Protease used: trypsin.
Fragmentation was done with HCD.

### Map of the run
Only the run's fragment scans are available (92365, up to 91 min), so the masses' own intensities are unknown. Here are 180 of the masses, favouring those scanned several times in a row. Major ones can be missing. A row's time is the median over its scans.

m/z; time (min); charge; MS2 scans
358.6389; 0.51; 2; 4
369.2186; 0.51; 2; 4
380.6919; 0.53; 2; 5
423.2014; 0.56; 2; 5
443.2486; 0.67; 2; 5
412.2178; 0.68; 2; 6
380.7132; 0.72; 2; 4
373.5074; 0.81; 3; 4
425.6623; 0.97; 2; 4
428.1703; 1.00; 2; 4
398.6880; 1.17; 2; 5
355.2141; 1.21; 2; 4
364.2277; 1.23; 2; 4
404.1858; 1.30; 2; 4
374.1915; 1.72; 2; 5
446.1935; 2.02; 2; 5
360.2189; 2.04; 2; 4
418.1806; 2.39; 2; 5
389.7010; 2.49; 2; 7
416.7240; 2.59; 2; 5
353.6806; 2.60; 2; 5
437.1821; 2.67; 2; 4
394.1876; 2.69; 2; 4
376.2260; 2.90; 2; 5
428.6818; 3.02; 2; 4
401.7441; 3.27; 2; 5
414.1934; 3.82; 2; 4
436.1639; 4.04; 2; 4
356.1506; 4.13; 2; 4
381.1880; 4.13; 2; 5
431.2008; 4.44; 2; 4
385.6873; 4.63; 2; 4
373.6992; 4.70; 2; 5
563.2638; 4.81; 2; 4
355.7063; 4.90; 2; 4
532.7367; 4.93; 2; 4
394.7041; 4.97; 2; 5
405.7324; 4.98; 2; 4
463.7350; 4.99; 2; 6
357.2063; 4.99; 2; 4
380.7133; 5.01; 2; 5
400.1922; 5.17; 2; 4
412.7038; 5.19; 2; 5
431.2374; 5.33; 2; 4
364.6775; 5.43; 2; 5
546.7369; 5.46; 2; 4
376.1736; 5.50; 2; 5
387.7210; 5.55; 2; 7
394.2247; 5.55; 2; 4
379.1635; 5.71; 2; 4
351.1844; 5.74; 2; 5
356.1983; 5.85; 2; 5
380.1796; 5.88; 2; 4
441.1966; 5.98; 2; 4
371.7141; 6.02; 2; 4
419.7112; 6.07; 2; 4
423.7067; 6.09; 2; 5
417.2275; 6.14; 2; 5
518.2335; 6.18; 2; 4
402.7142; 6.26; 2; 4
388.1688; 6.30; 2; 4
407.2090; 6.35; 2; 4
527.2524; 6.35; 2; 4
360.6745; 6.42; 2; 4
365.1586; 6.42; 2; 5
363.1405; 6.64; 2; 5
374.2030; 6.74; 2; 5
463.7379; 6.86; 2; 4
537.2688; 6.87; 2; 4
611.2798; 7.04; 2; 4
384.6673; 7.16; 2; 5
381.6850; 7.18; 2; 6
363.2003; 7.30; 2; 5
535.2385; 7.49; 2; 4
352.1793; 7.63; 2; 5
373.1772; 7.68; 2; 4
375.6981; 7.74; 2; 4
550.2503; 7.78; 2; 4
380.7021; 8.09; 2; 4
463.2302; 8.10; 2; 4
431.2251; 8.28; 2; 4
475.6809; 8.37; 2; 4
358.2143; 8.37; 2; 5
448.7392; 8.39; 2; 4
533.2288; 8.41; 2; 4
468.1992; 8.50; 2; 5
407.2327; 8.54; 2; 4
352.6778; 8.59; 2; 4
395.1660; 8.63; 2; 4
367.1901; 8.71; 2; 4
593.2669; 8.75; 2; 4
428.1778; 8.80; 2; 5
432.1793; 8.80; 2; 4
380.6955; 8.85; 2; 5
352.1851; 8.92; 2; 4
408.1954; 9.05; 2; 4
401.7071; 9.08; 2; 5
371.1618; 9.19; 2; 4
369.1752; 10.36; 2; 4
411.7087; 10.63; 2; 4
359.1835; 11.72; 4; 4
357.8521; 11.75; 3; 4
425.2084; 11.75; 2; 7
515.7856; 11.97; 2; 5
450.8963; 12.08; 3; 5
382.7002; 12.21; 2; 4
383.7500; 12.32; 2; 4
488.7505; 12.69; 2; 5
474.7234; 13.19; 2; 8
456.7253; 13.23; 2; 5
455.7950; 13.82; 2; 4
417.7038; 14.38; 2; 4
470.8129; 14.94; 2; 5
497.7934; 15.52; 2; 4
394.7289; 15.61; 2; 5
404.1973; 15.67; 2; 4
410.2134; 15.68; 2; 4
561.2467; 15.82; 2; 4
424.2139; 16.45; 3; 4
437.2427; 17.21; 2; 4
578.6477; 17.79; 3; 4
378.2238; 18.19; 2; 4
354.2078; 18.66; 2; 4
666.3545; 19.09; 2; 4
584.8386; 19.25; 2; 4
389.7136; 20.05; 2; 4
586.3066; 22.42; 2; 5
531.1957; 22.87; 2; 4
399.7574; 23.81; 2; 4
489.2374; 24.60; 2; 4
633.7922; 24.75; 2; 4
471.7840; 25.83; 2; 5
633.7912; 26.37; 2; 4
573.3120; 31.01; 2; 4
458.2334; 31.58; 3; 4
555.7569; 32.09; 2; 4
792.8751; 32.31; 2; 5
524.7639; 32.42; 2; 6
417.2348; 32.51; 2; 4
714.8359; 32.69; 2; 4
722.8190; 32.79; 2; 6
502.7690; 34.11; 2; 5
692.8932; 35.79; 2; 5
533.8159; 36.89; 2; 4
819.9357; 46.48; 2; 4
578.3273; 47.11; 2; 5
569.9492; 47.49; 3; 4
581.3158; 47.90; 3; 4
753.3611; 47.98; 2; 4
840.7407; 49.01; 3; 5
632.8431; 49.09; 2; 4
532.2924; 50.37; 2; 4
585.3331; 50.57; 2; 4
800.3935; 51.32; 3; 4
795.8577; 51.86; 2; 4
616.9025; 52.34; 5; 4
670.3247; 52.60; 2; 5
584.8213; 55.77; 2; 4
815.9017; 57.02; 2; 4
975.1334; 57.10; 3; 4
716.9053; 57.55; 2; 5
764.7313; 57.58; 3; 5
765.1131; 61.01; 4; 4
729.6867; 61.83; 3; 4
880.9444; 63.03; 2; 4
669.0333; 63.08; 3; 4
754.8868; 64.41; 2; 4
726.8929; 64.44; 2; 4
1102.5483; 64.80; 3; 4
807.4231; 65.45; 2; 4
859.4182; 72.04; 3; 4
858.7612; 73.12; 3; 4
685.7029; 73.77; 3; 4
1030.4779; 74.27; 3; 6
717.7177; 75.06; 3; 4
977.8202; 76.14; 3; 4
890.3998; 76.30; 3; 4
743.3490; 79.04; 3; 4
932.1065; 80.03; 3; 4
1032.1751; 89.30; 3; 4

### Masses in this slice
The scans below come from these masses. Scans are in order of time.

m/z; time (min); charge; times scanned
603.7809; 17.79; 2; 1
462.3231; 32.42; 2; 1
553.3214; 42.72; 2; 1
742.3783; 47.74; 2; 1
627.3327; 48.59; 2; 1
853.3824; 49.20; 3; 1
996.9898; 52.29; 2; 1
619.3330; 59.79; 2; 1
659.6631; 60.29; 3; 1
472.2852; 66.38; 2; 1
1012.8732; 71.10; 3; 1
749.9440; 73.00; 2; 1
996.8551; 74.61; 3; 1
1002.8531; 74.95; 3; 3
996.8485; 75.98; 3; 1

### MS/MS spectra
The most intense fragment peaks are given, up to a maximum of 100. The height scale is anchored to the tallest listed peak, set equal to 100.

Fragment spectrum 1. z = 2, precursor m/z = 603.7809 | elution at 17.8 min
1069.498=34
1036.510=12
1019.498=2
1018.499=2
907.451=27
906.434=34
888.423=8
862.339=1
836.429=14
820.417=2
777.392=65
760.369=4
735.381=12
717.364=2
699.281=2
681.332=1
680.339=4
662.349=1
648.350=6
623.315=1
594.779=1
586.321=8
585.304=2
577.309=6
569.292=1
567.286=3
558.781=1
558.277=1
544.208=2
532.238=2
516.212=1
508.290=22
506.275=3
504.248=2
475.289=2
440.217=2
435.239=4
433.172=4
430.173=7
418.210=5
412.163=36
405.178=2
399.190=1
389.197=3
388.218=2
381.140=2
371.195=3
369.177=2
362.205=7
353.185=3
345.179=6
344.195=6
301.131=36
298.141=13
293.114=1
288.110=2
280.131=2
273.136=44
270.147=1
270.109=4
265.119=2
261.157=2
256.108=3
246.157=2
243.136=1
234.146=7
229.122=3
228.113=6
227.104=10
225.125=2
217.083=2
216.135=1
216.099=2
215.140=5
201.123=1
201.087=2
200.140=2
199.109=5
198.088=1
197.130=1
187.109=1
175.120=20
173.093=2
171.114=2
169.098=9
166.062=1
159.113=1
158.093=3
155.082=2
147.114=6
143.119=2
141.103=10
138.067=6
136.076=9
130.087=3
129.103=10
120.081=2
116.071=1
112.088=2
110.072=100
Interpretation: HYEPGDYVAR - very strong, 99%
Marked peaks:
110.07  imm. H
112.09  imm. R-NH3
136.08  imm. Y
143.12  int VA-CO
155.08  int PG
158.09  y1-NH3
171.11  int VA
175.12  y1
199.11  int EP-CO
227.10  int EP
246.16  y2
265.12  int YE-CO
270.11  int PGD
273.14  a2
293.11  int YE
301.13  b2
389.20  y7++
412.16  b3-H2O
430.17  b3
433.17  int PGDY
508.29  y4
532.24  int PGDYV
594.78  p-H2O++
623.32  y5
680.34  y6
699.28  b6
760.37  y7-NH3
777.39  y7
862.34  b7
888.42  y8-H2O
906.43  y8
1069.50  y9
Apparently also in the isolation window: APEATSAAAPYR, charge 2, m/z 602.80; its peaks: b2 169.10, b3 298.14, b4 369.18, y3 435.24, y4 506.28, y5 577.31, y6 648.35, y7 735.38, y8 836.43, y10 1036.51

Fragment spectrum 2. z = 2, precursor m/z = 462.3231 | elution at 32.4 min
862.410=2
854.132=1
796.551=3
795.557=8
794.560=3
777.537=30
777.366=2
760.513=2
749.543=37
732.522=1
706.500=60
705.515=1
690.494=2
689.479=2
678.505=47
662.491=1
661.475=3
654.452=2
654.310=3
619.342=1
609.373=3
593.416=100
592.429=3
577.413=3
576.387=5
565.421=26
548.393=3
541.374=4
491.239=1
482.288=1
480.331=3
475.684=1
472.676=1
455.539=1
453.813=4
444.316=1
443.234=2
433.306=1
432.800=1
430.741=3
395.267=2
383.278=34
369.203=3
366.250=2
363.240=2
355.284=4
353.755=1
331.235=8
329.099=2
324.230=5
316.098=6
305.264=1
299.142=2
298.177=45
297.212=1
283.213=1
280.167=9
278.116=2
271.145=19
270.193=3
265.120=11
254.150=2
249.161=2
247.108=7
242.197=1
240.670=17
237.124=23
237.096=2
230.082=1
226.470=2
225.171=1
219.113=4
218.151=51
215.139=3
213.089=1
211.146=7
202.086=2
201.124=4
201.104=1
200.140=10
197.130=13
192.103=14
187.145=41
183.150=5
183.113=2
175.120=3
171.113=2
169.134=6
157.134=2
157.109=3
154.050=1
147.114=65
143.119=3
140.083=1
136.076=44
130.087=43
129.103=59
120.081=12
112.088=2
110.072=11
Interpretation: RLLPLLAK - very strong, 99%
Marked peaks:
112.09  imm. R-NH3
129.10  y1-H2O
130.09  y1-NH3
147.11  y1
183.15  int LP-CO
200.14  y2-H2O
201.12  y2-NH3
211.15  int LP
218.15  y2
240.67  b4++
242.20  a2
270.19  b2
297.21  b5++
324.23  int LLP
331.24  y3
353.76  b6++
355.28  a3
366.25  b3-NH3
383.28  b3
395.27  int PLLA
444.32  y4
453.81  p-NH3++
480.33  b4
541.37  y5
565.42  a5
576.39  b5-NH3
593.42  b5
654.45  y6
678.51  a6
689.48  b6-NH3
706.50  b6
749.54  a7
760.51  b7-NH3
777.54  b7

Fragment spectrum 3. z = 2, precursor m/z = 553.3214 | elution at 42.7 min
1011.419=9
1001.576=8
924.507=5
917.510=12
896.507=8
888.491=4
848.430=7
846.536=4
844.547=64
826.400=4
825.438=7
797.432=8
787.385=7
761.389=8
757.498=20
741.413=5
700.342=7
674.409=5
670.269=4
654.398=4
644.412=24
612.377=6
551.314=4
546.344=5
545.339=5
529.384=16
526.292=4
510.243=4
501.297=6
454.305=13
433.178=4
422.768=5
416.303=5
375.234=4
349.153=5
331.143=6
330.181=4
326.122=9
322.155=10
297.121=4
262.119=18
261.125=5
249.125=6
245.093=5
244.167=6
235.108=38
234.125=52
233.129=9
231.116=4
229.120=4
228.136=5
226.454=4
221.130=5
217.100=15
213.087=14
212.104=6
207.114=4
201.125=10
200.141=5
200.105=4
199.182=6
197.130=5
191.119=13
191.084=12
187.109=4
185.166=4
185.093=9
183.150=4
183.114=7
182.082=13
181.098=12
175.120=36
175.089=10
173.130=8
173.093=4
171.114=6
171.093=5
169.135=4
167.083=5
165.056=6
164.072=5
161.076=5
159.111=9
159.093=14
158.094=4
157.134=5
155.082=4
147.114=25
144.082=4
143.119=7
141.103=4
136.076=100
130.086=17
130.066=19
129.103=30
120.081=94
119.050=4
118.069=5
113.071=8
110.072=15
Interpretation: NFSLDILKR - very strong, 99%
Marked peaks:
120.08  imm. F
158.09  y1-NH3
175.12  y1
234.13  a2
245.09  b2-NH3
262.12  b2
331.14  b3-H2O
349.15  b3
416.30  y3
422.77  y7++
529.38  y4
644.41  y5
757.50  y6

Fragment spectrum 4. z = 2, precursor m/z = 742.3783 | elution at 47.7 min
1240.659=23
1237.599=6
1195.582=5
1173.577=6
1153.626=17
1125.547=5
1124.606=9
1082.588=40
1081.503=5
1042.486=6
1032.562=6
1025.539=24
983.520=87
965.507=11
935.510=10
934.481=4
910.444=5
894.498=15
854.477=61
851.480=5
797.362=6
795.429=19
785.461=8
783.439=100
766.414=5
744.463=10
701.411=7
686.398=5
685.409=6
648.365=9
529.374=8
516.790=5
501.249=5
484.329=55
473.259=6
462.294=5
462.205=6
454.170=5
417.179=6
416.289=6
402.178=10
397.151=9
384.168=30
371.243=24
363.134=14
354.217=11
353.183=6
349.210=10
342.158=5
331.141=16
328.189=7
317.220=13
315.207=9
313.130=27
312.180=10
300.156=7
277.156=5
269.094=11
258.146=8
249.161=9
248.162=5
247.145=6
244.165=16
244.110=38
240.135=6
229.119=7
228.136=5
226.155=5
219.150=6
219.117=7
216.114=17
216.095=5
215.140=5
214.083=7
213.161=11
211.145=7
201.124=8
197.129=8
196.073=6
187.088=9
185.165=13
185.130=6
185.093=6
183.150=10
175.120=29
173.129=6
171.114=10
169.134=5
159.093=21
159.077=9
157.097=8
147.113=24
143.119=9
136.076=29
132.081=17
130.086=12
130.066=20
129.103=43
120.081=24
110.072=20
Interpretation: GWSAVEAPSDIPVR - very strong, 99%
Marked peaks:
143.12  int AV-CO
157.10  int PS-CO
159.08  int SA
159.09  imm. W
169.13  int PV-CO
171.11  int AV
175.12  y1
183.15  int IP-CO
185.09  int PS
197.13  int PV
201.12  int VE-CO
211.15  int IP
216.11  a2
229.12  int VE
240.14  int SAV-H2O
244.11  b2
258.15  int SAV
300.16  int AVE
313.13  b3-H2O
331.14  b3
354.22  y3-NH3
371.24  y3
384.17  b4-H2O
402.18  b4
484.33  y4
501.25  b5
766.41  y7-NH3
783.44  y7
854.48  y8
965.51  y9-H2O
983.52  y9
1082.59  y10
1153.63  y11
1240.66  y12

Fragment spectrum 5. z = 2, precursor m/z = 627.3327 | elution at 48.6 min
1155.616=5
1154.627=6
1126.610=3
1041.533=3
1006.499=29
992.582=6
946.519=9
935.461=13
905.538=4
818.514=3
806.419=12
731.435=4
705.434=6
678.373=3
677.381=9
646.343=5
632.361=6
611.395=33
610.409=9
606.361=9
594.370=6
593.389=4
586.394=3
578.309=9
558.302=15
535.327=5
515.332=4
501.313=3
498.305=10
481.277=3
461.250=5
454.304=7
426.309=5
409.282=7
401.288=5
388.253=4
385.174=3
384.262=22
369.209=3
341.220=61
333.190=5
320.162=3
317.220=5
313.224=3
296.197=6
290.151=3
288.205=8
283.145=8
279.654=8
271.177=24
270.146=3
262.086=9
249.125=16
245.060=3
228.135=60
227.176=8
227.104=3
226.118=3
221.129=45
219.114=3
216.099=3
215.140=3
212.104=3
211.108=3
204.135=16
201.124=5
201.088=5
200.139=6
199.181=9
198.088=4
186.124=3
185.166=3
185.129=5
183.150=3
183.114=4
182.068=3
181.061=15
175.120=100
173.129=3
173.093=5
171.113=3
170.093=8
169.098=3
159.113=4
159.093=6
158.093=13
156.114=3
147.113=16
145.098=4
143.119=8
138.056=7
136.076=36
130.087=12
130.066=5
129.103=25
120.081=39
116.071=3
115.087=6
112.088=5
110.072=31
Interpretation: NM[Oxidation]SSLVAFAIGK - strong, 90%
Marked peaks:
120.08  imm. F
129.10  y1-H2O
130.09  y1-NH3
147.11  y1
186.12  y2-H2O
198.09  b2-CH4SO
204.14  y2
245.06  b2-NH3
262.09  b2
317.22  y3
388.25  y4
535.33  y5
606.36  y6
705.43  y7
818.51  y8
905.54  y9
992.58  y10

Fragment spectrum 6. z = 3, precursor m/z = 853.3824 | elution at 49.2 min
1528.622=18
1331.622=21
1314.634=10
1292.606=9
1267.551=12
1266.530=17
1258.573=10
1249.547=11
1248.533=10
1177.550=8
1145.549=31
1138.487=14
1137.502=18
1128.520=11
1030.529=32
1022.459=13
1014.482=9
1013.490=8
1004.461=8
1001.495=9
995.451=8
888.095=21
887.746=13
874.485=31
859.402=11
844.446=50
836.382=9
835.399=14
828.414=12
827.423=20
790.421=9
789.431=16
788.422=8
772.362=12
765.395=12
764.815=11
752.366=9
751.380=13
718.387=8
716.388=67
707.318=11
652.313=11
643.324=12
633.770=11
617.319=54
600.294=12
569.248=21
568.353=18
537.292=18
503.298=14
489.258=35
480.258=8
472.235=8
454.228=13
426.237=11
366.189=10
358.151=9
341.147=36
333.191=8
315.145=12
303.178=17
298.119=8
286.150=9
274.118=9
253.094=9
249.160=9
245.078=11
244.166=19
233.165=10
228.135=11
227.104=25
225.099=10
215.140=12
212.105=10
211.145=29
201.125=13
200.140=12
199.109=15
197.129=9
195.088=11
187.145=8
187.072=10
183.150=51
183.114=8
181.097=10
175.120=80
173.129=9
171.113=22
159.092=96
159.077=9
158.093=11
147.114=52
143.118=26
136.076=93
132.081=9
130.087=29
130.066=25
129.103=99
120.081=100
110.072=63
Interpretation: KVDHYESYDEFDWQVQWQR - very strong, 99%
Marked peaks:
110.07  imm. H
120.08  imm. F
136.08  imm. Y
158.09  y1-NH3
159.09  imm. W
175.12  y1
200.14  int QV-CO
211.15  b2-NH3
225.10  int DH-CO
228.14  int QV
245.08  int DE
253.09  int DH
286.15  y2-NH3
303.18  y2
315.15  int WQ
472.24  y3-NH3
480.26  b4
489.26  y3
569.25  b9++
600.29  y4-NH3
617.32  y4
633.77  b10++
643.32  b5
716.39  y5
764.82  b12++
772.36  b6
827.42  y6-NH3
844.45  y6
859.40  b7
1004.46  b8-H2O
1013.49  y7-NH3
1022.46  b8
1030.53  y7
1128.52  y8-NH3
1137.50  b9
1145.55  y8
1248.53  b10-H2O
1266.53  b10
1292.61  y9
1528.62  b12

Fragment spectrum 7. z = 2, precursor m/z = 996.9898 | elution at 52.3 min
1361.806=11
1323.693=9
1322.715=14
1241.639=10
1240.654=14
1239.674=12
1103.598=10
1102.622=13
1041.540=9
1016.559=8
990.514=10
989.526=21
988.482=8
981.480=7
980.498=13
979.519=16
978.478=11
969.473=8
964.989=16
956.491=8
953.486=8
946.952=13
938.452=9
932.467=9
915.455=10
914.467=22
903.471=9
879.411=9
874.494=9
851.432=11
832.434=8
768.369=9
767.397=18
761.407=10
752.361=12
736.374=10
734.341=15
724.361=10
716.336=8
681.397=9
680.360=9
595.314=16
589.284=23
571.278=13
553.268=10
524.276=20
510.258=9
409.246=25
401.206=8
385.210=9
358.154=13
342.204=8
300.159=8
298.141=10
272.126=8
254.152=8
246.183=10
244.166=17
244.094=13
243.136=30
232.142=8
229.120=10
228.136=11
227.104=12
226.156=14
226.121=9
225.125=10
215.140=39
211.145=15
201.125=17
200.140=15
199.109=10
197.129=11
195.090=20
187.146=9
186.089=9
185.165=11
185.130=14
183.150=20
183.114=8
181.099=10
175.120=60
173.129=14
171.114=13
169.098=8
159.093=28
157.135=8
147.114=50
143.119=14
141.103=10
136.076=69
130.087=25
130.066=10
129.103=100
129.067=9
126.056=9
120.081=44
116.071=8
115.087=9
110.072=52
Interpretation: ENYTVM[Oxidation]HLDLASLESVR - very strong, 99%
Marked peaks:
110.07  imm. H
136.08  imm. Y
175.12  y1
244.09  b2
752.36  b13++
761.41  y7
874.49  y8
932.47  y16++
964.99  p-CH4SO++
988.48  p-NH3++
989.53  y9
1102.62  y10
1239.67  y11

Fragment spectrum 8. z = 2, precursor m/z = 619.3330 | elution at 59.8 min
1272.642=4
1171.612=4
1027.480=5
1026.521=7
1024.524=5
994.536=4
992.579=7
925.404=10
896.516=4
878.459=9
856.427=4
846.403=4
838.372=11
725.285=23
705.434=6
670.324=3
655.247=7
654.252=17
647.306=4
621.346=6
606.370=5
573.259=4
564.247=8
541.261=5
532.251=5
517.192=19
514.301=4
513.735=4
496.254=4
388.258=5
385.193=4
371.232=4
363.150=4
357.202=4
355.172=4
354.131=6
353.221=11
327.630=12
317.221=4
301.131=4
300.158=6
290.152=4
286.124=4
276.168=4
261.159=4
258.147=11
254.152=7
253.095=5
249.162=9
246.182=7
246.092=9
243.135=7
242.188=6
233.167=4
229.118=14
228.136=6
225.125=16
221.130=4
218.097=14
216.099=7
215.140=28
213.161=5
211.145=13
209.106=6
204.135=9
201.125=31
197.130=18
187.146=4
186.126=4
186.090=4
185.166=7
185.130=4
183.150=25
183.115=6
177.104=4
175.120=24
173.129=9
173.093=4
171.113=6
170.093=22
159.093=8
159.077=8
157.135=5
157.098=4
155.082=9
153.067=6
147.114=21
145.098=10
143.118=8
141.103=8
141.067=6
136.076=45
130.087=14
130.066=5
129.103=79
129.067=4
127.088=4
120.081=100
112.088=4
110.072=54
Against scan 5, the neutral mass is about 16.00 Da lighter. The peaks in common include scan 5's y1, y2, y3, y4, y6, y7 and y10. Shifted by that mass: that scan's b2 to 246.09.
Interpretation: NMSSLVAFAIGK - very strong, 99%
Marked peaks:
120.08  imm. F
129.10  y1-H2O
130.09  y1-NH3
147.11  y1
186.13  y2-H2O
204.14  y2
218.10  a2
246.09  b2
317.22  y3
353.22  y7++
371.23  y4-NH3
388.26  y4
606.37  y6
705.43  y7
992.58  y10

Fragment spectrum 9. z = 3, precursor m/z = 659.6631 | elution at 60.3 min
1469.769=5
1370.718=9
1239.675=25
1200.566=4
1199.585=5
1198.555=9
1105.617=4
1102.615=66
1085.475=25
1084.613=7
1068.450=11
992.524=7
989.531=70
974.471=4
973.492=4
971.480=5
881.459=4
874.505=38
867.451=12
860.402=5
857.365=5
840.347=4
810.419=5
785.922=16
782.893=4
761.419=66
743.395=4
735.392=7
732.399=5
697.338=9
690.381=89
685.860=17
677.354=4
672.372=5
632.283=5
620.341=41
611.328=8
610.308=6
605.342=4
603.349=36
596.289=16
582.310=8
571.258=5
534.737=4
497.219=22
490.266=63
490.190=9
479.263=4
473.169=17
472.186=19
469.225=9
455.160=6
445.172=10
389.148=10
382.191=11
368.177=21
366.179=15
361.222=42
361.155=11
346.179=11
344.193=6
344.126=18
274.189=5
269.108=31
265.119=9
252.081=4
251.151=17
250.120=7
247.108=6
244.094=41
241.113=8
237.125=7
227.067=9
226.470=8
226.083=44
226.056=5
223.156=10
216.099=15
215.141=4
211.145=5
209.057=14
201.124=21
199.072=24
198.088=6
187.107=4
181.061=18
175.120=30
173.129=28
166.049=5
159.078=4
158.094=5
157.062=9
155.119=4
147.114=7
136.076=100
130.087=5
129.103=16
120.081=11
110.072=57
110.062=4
Against scan 7, this peptide measures about 16.00 Da lighter. The peaks in common include scan 7's b2, y1, y7, y8, y9, y10 and y11.
Interpretation: ENYTVMHLDLASLESVR - very strong, 99%
Marked peaks:
110.07  imm. H
136.08  imm. Y
158.09  y1-NH3
159.08  int AS
173.13  int TV-CO
175.12  y1
187.11  int SV
201.12  int TV
216.10  a2
223.16  int HL-CO
226.08  b2-H2O
227.07  b2-NH3
237.13  y4-NH3++
241.11  int MH-CO
244.09  b2
247.11  int YT-H2O
251.15  int HL
265.12  int YT
269.11  int MH
274.19  y2
344.19  y3-NH3
361.22  y3
366.18  int HLD
368.18  int VMH
382.19  int MHL
389.15  b3-H2O
469.23  int TVMH
479.26  int HLDL
490.19  b4-H2O
490.27  y4
497.22  int MHLD
603.35  y5
620.34  y11++
672.37  y6-H2O
677.35  y12-NH3++
685.86  y12++
690.38  y6
735.39  y13++
761.42  y7
785.92  y14++
857.37  b7-H2O
867.45  y15++
874.51  y8
989.53  y9
1084.61  y10-H2O
1085.48  b9-H2O
1102.62  y10
1198.56  b10-H2O
1239.68  y11
1370.72  y12

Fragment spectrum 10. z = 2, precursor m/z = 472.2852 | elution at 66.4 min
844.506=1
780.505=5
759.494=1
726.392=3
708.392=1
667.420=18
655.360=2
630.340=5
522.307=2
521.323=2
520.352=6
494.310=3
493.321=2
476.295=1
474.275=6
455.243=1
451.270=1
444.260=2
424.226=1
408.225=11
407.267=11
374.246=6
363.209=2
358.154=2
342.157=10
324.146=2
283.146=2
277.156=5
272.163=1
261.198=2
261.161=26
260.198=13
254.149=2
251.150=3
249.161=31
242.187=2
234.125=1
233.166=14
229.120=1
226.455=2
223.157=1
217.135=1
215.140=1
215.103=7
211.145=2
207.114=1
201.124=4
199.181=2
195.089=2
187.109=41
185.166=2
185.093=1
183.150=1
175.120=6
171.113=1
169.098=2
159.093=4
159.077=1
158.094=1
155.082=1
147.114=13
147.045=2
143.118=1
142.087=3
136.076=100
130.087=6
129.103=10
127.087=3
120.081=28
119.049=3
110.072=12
Interpretation: YLFLFLK - strong, 95%; YLFIFLK - very weak, 5%
The sequence fits with Ile and with Leu.
Marked peaks (best match):
120.08  imm. F
129.10  y1-H2O
130.09  y1-NH3
136.08  imm. Y
147.11  y1
233.17  int LF-CO
242.19  y2-H2O
249.16  a2
260.20  y2
261.16  int LF
277.16  b2
374.25  int LFL
407.27  y3
424.23  b3
520.35  y4
667.42  y5
780.51  y6

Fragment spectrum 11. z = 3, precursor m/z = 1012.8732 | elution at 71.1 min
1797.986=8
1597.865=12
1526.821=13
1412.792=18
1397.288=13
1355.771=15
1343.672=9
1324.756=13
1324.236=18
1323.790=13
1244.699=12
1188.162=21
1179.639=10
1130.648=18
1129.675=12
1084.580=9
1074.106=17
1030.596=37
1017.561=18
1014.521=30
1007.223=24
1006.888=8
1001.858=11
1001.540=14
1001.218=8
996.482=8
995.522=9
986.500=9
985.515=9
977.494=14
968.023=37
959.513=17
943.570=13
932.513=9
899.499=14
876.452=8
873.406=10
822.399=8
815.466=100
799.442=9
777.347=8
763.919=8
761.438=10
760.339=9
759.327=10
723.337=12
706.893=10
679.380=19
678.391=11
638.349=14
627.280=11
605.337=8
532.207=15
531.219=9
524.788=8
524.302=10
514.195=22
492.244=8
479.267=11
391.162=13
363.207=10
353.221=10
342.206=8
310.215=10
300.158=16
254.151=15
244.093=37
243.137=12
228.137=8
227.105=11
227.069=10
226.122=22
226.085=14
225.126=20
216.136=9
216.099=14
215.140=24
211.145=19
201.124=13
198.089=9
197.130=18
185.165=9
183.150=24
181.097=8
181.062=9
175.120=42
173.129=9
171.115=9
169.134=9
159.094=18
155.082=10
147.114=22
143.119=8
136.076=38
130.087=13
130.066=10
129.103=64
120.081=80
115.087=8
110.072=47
Interpretation: QDFGTIDILVHSLANGPEVSKPLLETSR - very strong, 99%
Marked peaks:
110.07  imm. H
120.08  imm. F
155.08  int GP
173.13  int SL-CO
175.12  y1
183.15  int PL-CO
197.13  int TI-H2O
201.12  int SL
211.15  int PL
215.14  int TI
216.10  a2
216.14  int SK
225.13  int LE-H2O
226.09  b2-H2O
227.07  b2-NH3
227.11  int PE
243.14  int LE
244.09  b2
342.21  int IDI
363.21  y3
391.16  b3
492.24  y4
531.22  b5-H2O
532.21  b5-NH3
605.34  y5
678.39  y12++
706.89  y13++
759.33  b7-H2O
763.92  y14++
777.35  b7
799.44  y15++
815.47  y7
873.41  b8-NH3
899.50  y17++
943.57  y8
959.51  y18-NH3++
968.02  y18++
985.52  b9-H2O
986.50  b9-NH3
995.52  b19-NH3++
1006.89  p-H2O+++
1007.22  p-NH3+++
1017.56  y19++
1030.60  y9
1074.11  y20++
1084.58  b10-H2O
1129.68  y10
1130.65  y21++
1179.64  y22-NH3++
1188.16  y22++
1244.70  y23++
1355.77  y12
1397.29  y26++
1412.79  y13
1526.82  y14
1597.87  y15
1797.99  y17

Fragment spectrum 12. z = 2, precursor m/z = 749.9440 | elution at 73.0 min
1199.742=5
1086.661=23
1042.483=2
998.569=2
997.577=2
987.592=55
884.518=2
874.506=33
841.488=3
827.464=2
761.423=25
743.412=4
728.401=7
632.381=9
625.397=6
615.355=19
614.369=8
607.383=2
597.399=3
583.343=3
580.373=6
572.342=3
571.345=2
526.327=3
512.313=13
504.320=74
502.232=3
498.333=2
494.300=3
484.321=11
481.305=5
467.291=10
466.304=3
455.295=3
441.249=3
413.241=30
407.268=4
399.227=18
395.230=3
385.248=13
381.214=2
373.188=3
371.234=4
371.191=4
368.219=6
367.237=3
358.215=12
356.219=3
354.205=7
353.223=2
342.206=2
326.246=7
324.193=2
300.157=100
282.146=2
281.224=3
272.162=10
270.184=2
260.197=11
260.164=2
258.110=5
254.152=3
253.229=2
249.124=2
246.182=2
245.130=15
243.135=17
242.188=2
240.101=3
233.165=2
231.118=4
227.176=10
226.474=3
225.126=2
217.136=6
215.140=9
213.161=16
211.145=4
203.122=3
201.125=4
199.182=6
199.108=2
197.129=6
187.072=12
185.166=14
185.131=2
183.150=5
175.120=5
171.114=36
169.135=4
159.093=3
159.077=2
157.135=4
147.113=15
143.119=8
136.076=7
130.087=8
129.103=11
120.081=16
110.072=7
Interpretation: LGELVLLEQPFIK - very strong, 99%
Marked peaks:
120.08  imm. F
129.10  y1-H2O
130.09  y1-NH3
143.12  a2
147.11  y1
159.08  int GE-CO
171.11  b2
185.17  int LV-CO
187.07  int GE
199.18  int LL-CO
213.16  int LV
215.14  int EL-CO
217.14  int PF-CO
225.13  int EL-H2O
227.18  int LL
240.10  int EQ-H2O
242.19  y2-H2O
243.14  int EL
245.13  int PF
258.11  int EQ
260.20  y2
272.16  a3
282.15  b3-H2O
300.16  b3
324.19  int ELV-H2O
326.25  int LVL
342.21  int ELV
356.22  int LLE
358.22  int PFI
371.19  int LEQ
373.19  int QPF
381.21  y6++
385.25  a4
395.23  b4-H2O
399.23  int GELV
407.27  y3
413.24  b4
494.30  y8++
502.23  int EQPF
504.32  y4
512.31  b5
597.40  a6
607.38  b6-H2O
615.36  y5-NH3
625.40  b6
632.38  y5
743.41  y6-H2O
761.42  y6
874.51  y7
987.59  y8
1086.66  y9
1199.74  y10

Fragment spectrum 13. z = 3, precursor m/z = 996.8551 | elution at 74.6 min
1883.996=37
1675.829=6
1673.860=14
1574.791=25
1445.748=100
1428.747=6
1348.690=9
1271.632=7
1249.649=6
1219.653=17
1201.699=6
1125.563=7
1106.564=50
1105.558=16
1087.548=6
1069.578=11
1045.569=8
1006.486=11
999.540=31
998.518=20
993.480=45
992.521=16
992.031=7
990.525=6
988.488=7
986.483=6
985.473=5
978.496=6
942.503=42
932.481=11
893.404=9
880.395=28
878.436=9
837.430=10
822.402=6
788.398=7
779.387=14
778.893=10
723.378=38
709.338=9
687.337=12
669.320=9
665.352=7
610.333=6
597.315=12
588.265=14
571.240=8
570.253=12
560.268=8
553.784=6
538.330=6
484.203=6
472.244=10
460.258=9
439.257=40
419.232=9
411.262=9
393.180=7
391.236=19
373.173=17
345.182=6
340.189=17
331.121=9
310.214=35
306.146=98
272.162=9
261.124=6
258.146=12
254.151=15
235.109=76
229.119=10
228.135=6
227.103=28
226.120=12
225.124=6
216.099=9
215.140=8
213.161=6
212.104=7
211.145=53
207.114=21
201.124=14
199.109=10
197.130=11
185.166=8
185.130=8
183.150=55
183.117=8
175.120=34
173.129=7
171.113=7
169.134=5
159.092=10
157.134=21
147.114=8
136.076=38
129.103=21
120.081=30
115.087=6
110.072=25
Interpretation: YAAISQDSGLVPIVEPEILLD[Dehydrated]GEHGIDR - weak, 55%; YAAISQDSGLVPIVEPEILLDGE[Dehydrated]HGIDR - very weak, 30%
The doubt is over which residue is modified.
Marked peaks (best match):
110.07  imm. H
136.08  imm. Y
157.13  int AI-CO
169.13  int VP-CO
171.11  int GL
173.13  int IS-CO
175.12  y1
183.15  int PI-CO
185.13  int AI
185.17  int LV-CO
197.13  int VP
199.11  int EP-CO
201.12  int IS
207.11  a2
211.15  int PI
213.16  int LV
216.10  int SQ
227.10  int EP
229.12  int VE
235.11  b2
254.15  int AIS-H2O
258.15  int SGL
272.16  int AIS
306.15  b3
310.21  int LVP
340.19  int PEI
373.17  int DSGL
391.24  a4
419.23  b4
439.26  int PIVE
460.26  y4
553.78  y10++
597.32  y5
610.33  y11++
665.35  int PIVEPE
723.38  y13++
778.89  y14-H2O++
779.39  y14-NH3++
837.43  y15++
880.40  y8
893.40  b9
942.50  y17++
978.50  a10
988.49  b10-H2O
992.03  y18++
993.48  y9
1006.49  b10
1087.55  b11-H2O
1105.56  b11
1106.56  y10
1219.65  y11
1348.69  y12
1445.75  y13
1574.79  y14
1673.86  y15
1884.00  y17

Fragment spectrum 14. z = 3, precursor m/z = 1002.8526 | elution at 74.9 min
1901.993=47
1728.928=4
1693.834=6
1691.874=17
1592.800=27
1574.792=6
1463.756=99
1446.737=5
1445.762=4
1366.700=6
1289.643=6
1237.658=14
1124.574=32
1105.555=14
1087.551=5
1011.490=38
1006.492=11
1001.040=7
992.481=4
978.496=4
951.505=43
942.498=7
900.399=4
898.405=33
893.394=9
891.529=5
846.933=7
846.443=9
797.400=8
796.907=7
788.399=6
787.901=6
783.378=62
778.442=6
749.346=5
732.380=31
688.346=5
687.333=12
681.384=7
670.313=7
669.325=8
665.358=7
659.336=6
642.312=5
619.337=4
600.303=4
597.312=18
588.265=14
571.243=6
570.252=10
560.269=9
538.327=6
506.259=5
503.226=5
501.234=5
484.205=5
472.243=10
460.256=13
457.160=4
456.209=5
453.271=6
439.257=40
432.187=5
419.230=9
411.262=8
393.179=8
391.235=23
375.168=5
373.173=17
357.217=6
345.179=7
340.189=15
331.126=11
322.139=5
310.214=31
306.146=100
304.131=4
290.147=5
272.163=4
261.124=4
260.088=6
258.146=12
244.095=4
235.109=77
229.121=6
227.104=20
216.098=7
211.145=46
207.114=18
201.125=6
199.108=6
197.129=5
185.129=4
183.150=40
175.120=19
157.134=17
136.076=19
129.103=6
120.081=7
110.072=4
Interpretation: YAAISQDSGLVPIVEPEILLDGEHGIDR - very strong, 99%
Marked peaks:
110.07  imm. H
136.08  imm. Y
157.13  int AI-CO
175.12  y1
183.15  int PI-CO
185.13  int AI
197.13  int VP
199.11  int EP-CO
201.13  int IS
207.11  a2
211.15  int PI
216.10  int SQ
227.10  int EP
229.12  int VE
235.11  b2
244.10  int QD
258.15  int SGL
260.09  int DSG
272.16  int AIS
290.15  y2
306.15  b3
310.21  int LVP
331.13  int SQD
340.19  int PEI
357.22  int SGLV
373.17  int DSGL
391.24  a4
419.23  b4
439.26  int PIVE
453.27  int PEIL
460.26  y4
506.26  b5
597.31  y5
619.34  y11++
665.36  int PIVEPE
681.38  int PEILLD
732.38  y13++
749.35  b7
783.38  y7
787.90  y14-H2O++
788.40  y14-H2O++ isotope
796.91  y14++
846.44  y15++
898.41  y8
942.50  y17-H2O++
951.51  y17++
978.50  a10
1001.04  y18++
1006.49  b10
1011.49  y9
1087.55  b11-H2O
1105.56  b11
1124.57  y10
1237.66  y11
1366.70  y12
1446.74  y13-NH3
1463.76  y13
1574.79  y14-H2O
1592.80  y14
1691.87  y15
1901.99  y17

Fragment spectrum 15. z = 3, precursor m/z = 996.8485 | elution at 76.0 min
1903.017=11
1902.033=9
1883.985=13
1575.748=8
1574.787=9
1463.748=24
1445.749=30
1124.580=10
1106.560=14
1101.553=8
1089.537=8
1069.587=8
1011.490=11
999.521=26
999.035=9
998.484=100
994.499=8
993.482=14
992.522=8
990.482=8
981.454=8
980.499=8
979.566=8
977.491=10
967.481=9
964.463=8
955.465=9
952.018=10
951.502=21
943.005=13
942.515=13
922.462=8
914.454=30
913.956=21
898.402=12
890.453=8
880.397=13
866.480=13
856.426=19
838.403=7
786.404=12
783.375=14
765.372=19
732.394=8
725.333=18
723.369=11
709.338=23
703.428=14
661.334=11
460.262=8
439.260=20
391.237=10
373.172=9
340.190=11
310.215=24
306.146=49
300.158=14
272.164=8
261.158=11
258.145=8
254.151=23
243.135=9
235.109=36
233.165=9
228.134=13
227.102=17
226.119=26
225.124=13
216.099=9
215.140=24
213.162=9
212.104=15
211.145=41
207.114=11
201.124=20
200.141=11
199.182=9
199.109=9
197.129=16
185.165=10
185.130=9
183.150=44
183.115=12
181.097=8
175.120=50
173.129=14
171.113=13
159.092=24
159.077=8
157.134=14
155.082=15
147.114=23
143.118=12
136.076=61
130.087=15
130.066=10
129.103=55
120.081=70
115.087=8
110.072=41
Interpretation: unidentified

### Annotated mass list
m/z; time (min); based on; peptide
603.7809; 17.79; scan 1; HYEPGDYVAR
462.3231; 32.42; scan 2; RLLPLLAK
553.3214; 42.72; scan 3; NFSLDILKR
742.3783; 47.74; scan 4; GWSAVEAPSDIPVR
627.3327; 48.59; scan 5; NM[Oxidation]SSLVAFAIGK
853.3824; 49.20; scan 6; KVDHYESYDEFDWQVQWQR
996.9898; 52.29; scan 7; ENYTVM[Oxidation]HLDLASLESVR
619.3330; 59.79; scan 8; NMSSLVAFAIGK
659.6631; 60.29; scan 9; ENYTVMHLDLASLESVR
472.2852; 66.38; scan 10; YLFLFLK
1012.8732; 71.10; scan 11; QDFGTIDILVHSLANGPEVSKPLLETSR
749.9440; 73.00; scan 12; LGELVLLEQPFIK
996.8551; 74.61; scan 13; YAAISQDSGLVPIVEPEILLD[Dehydrated]GEHGIDR (site uncertain)
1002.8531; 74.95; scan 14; YAAISQDSGLVPIVEPEILLDGEHGIDR
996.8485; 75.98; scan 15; unassigned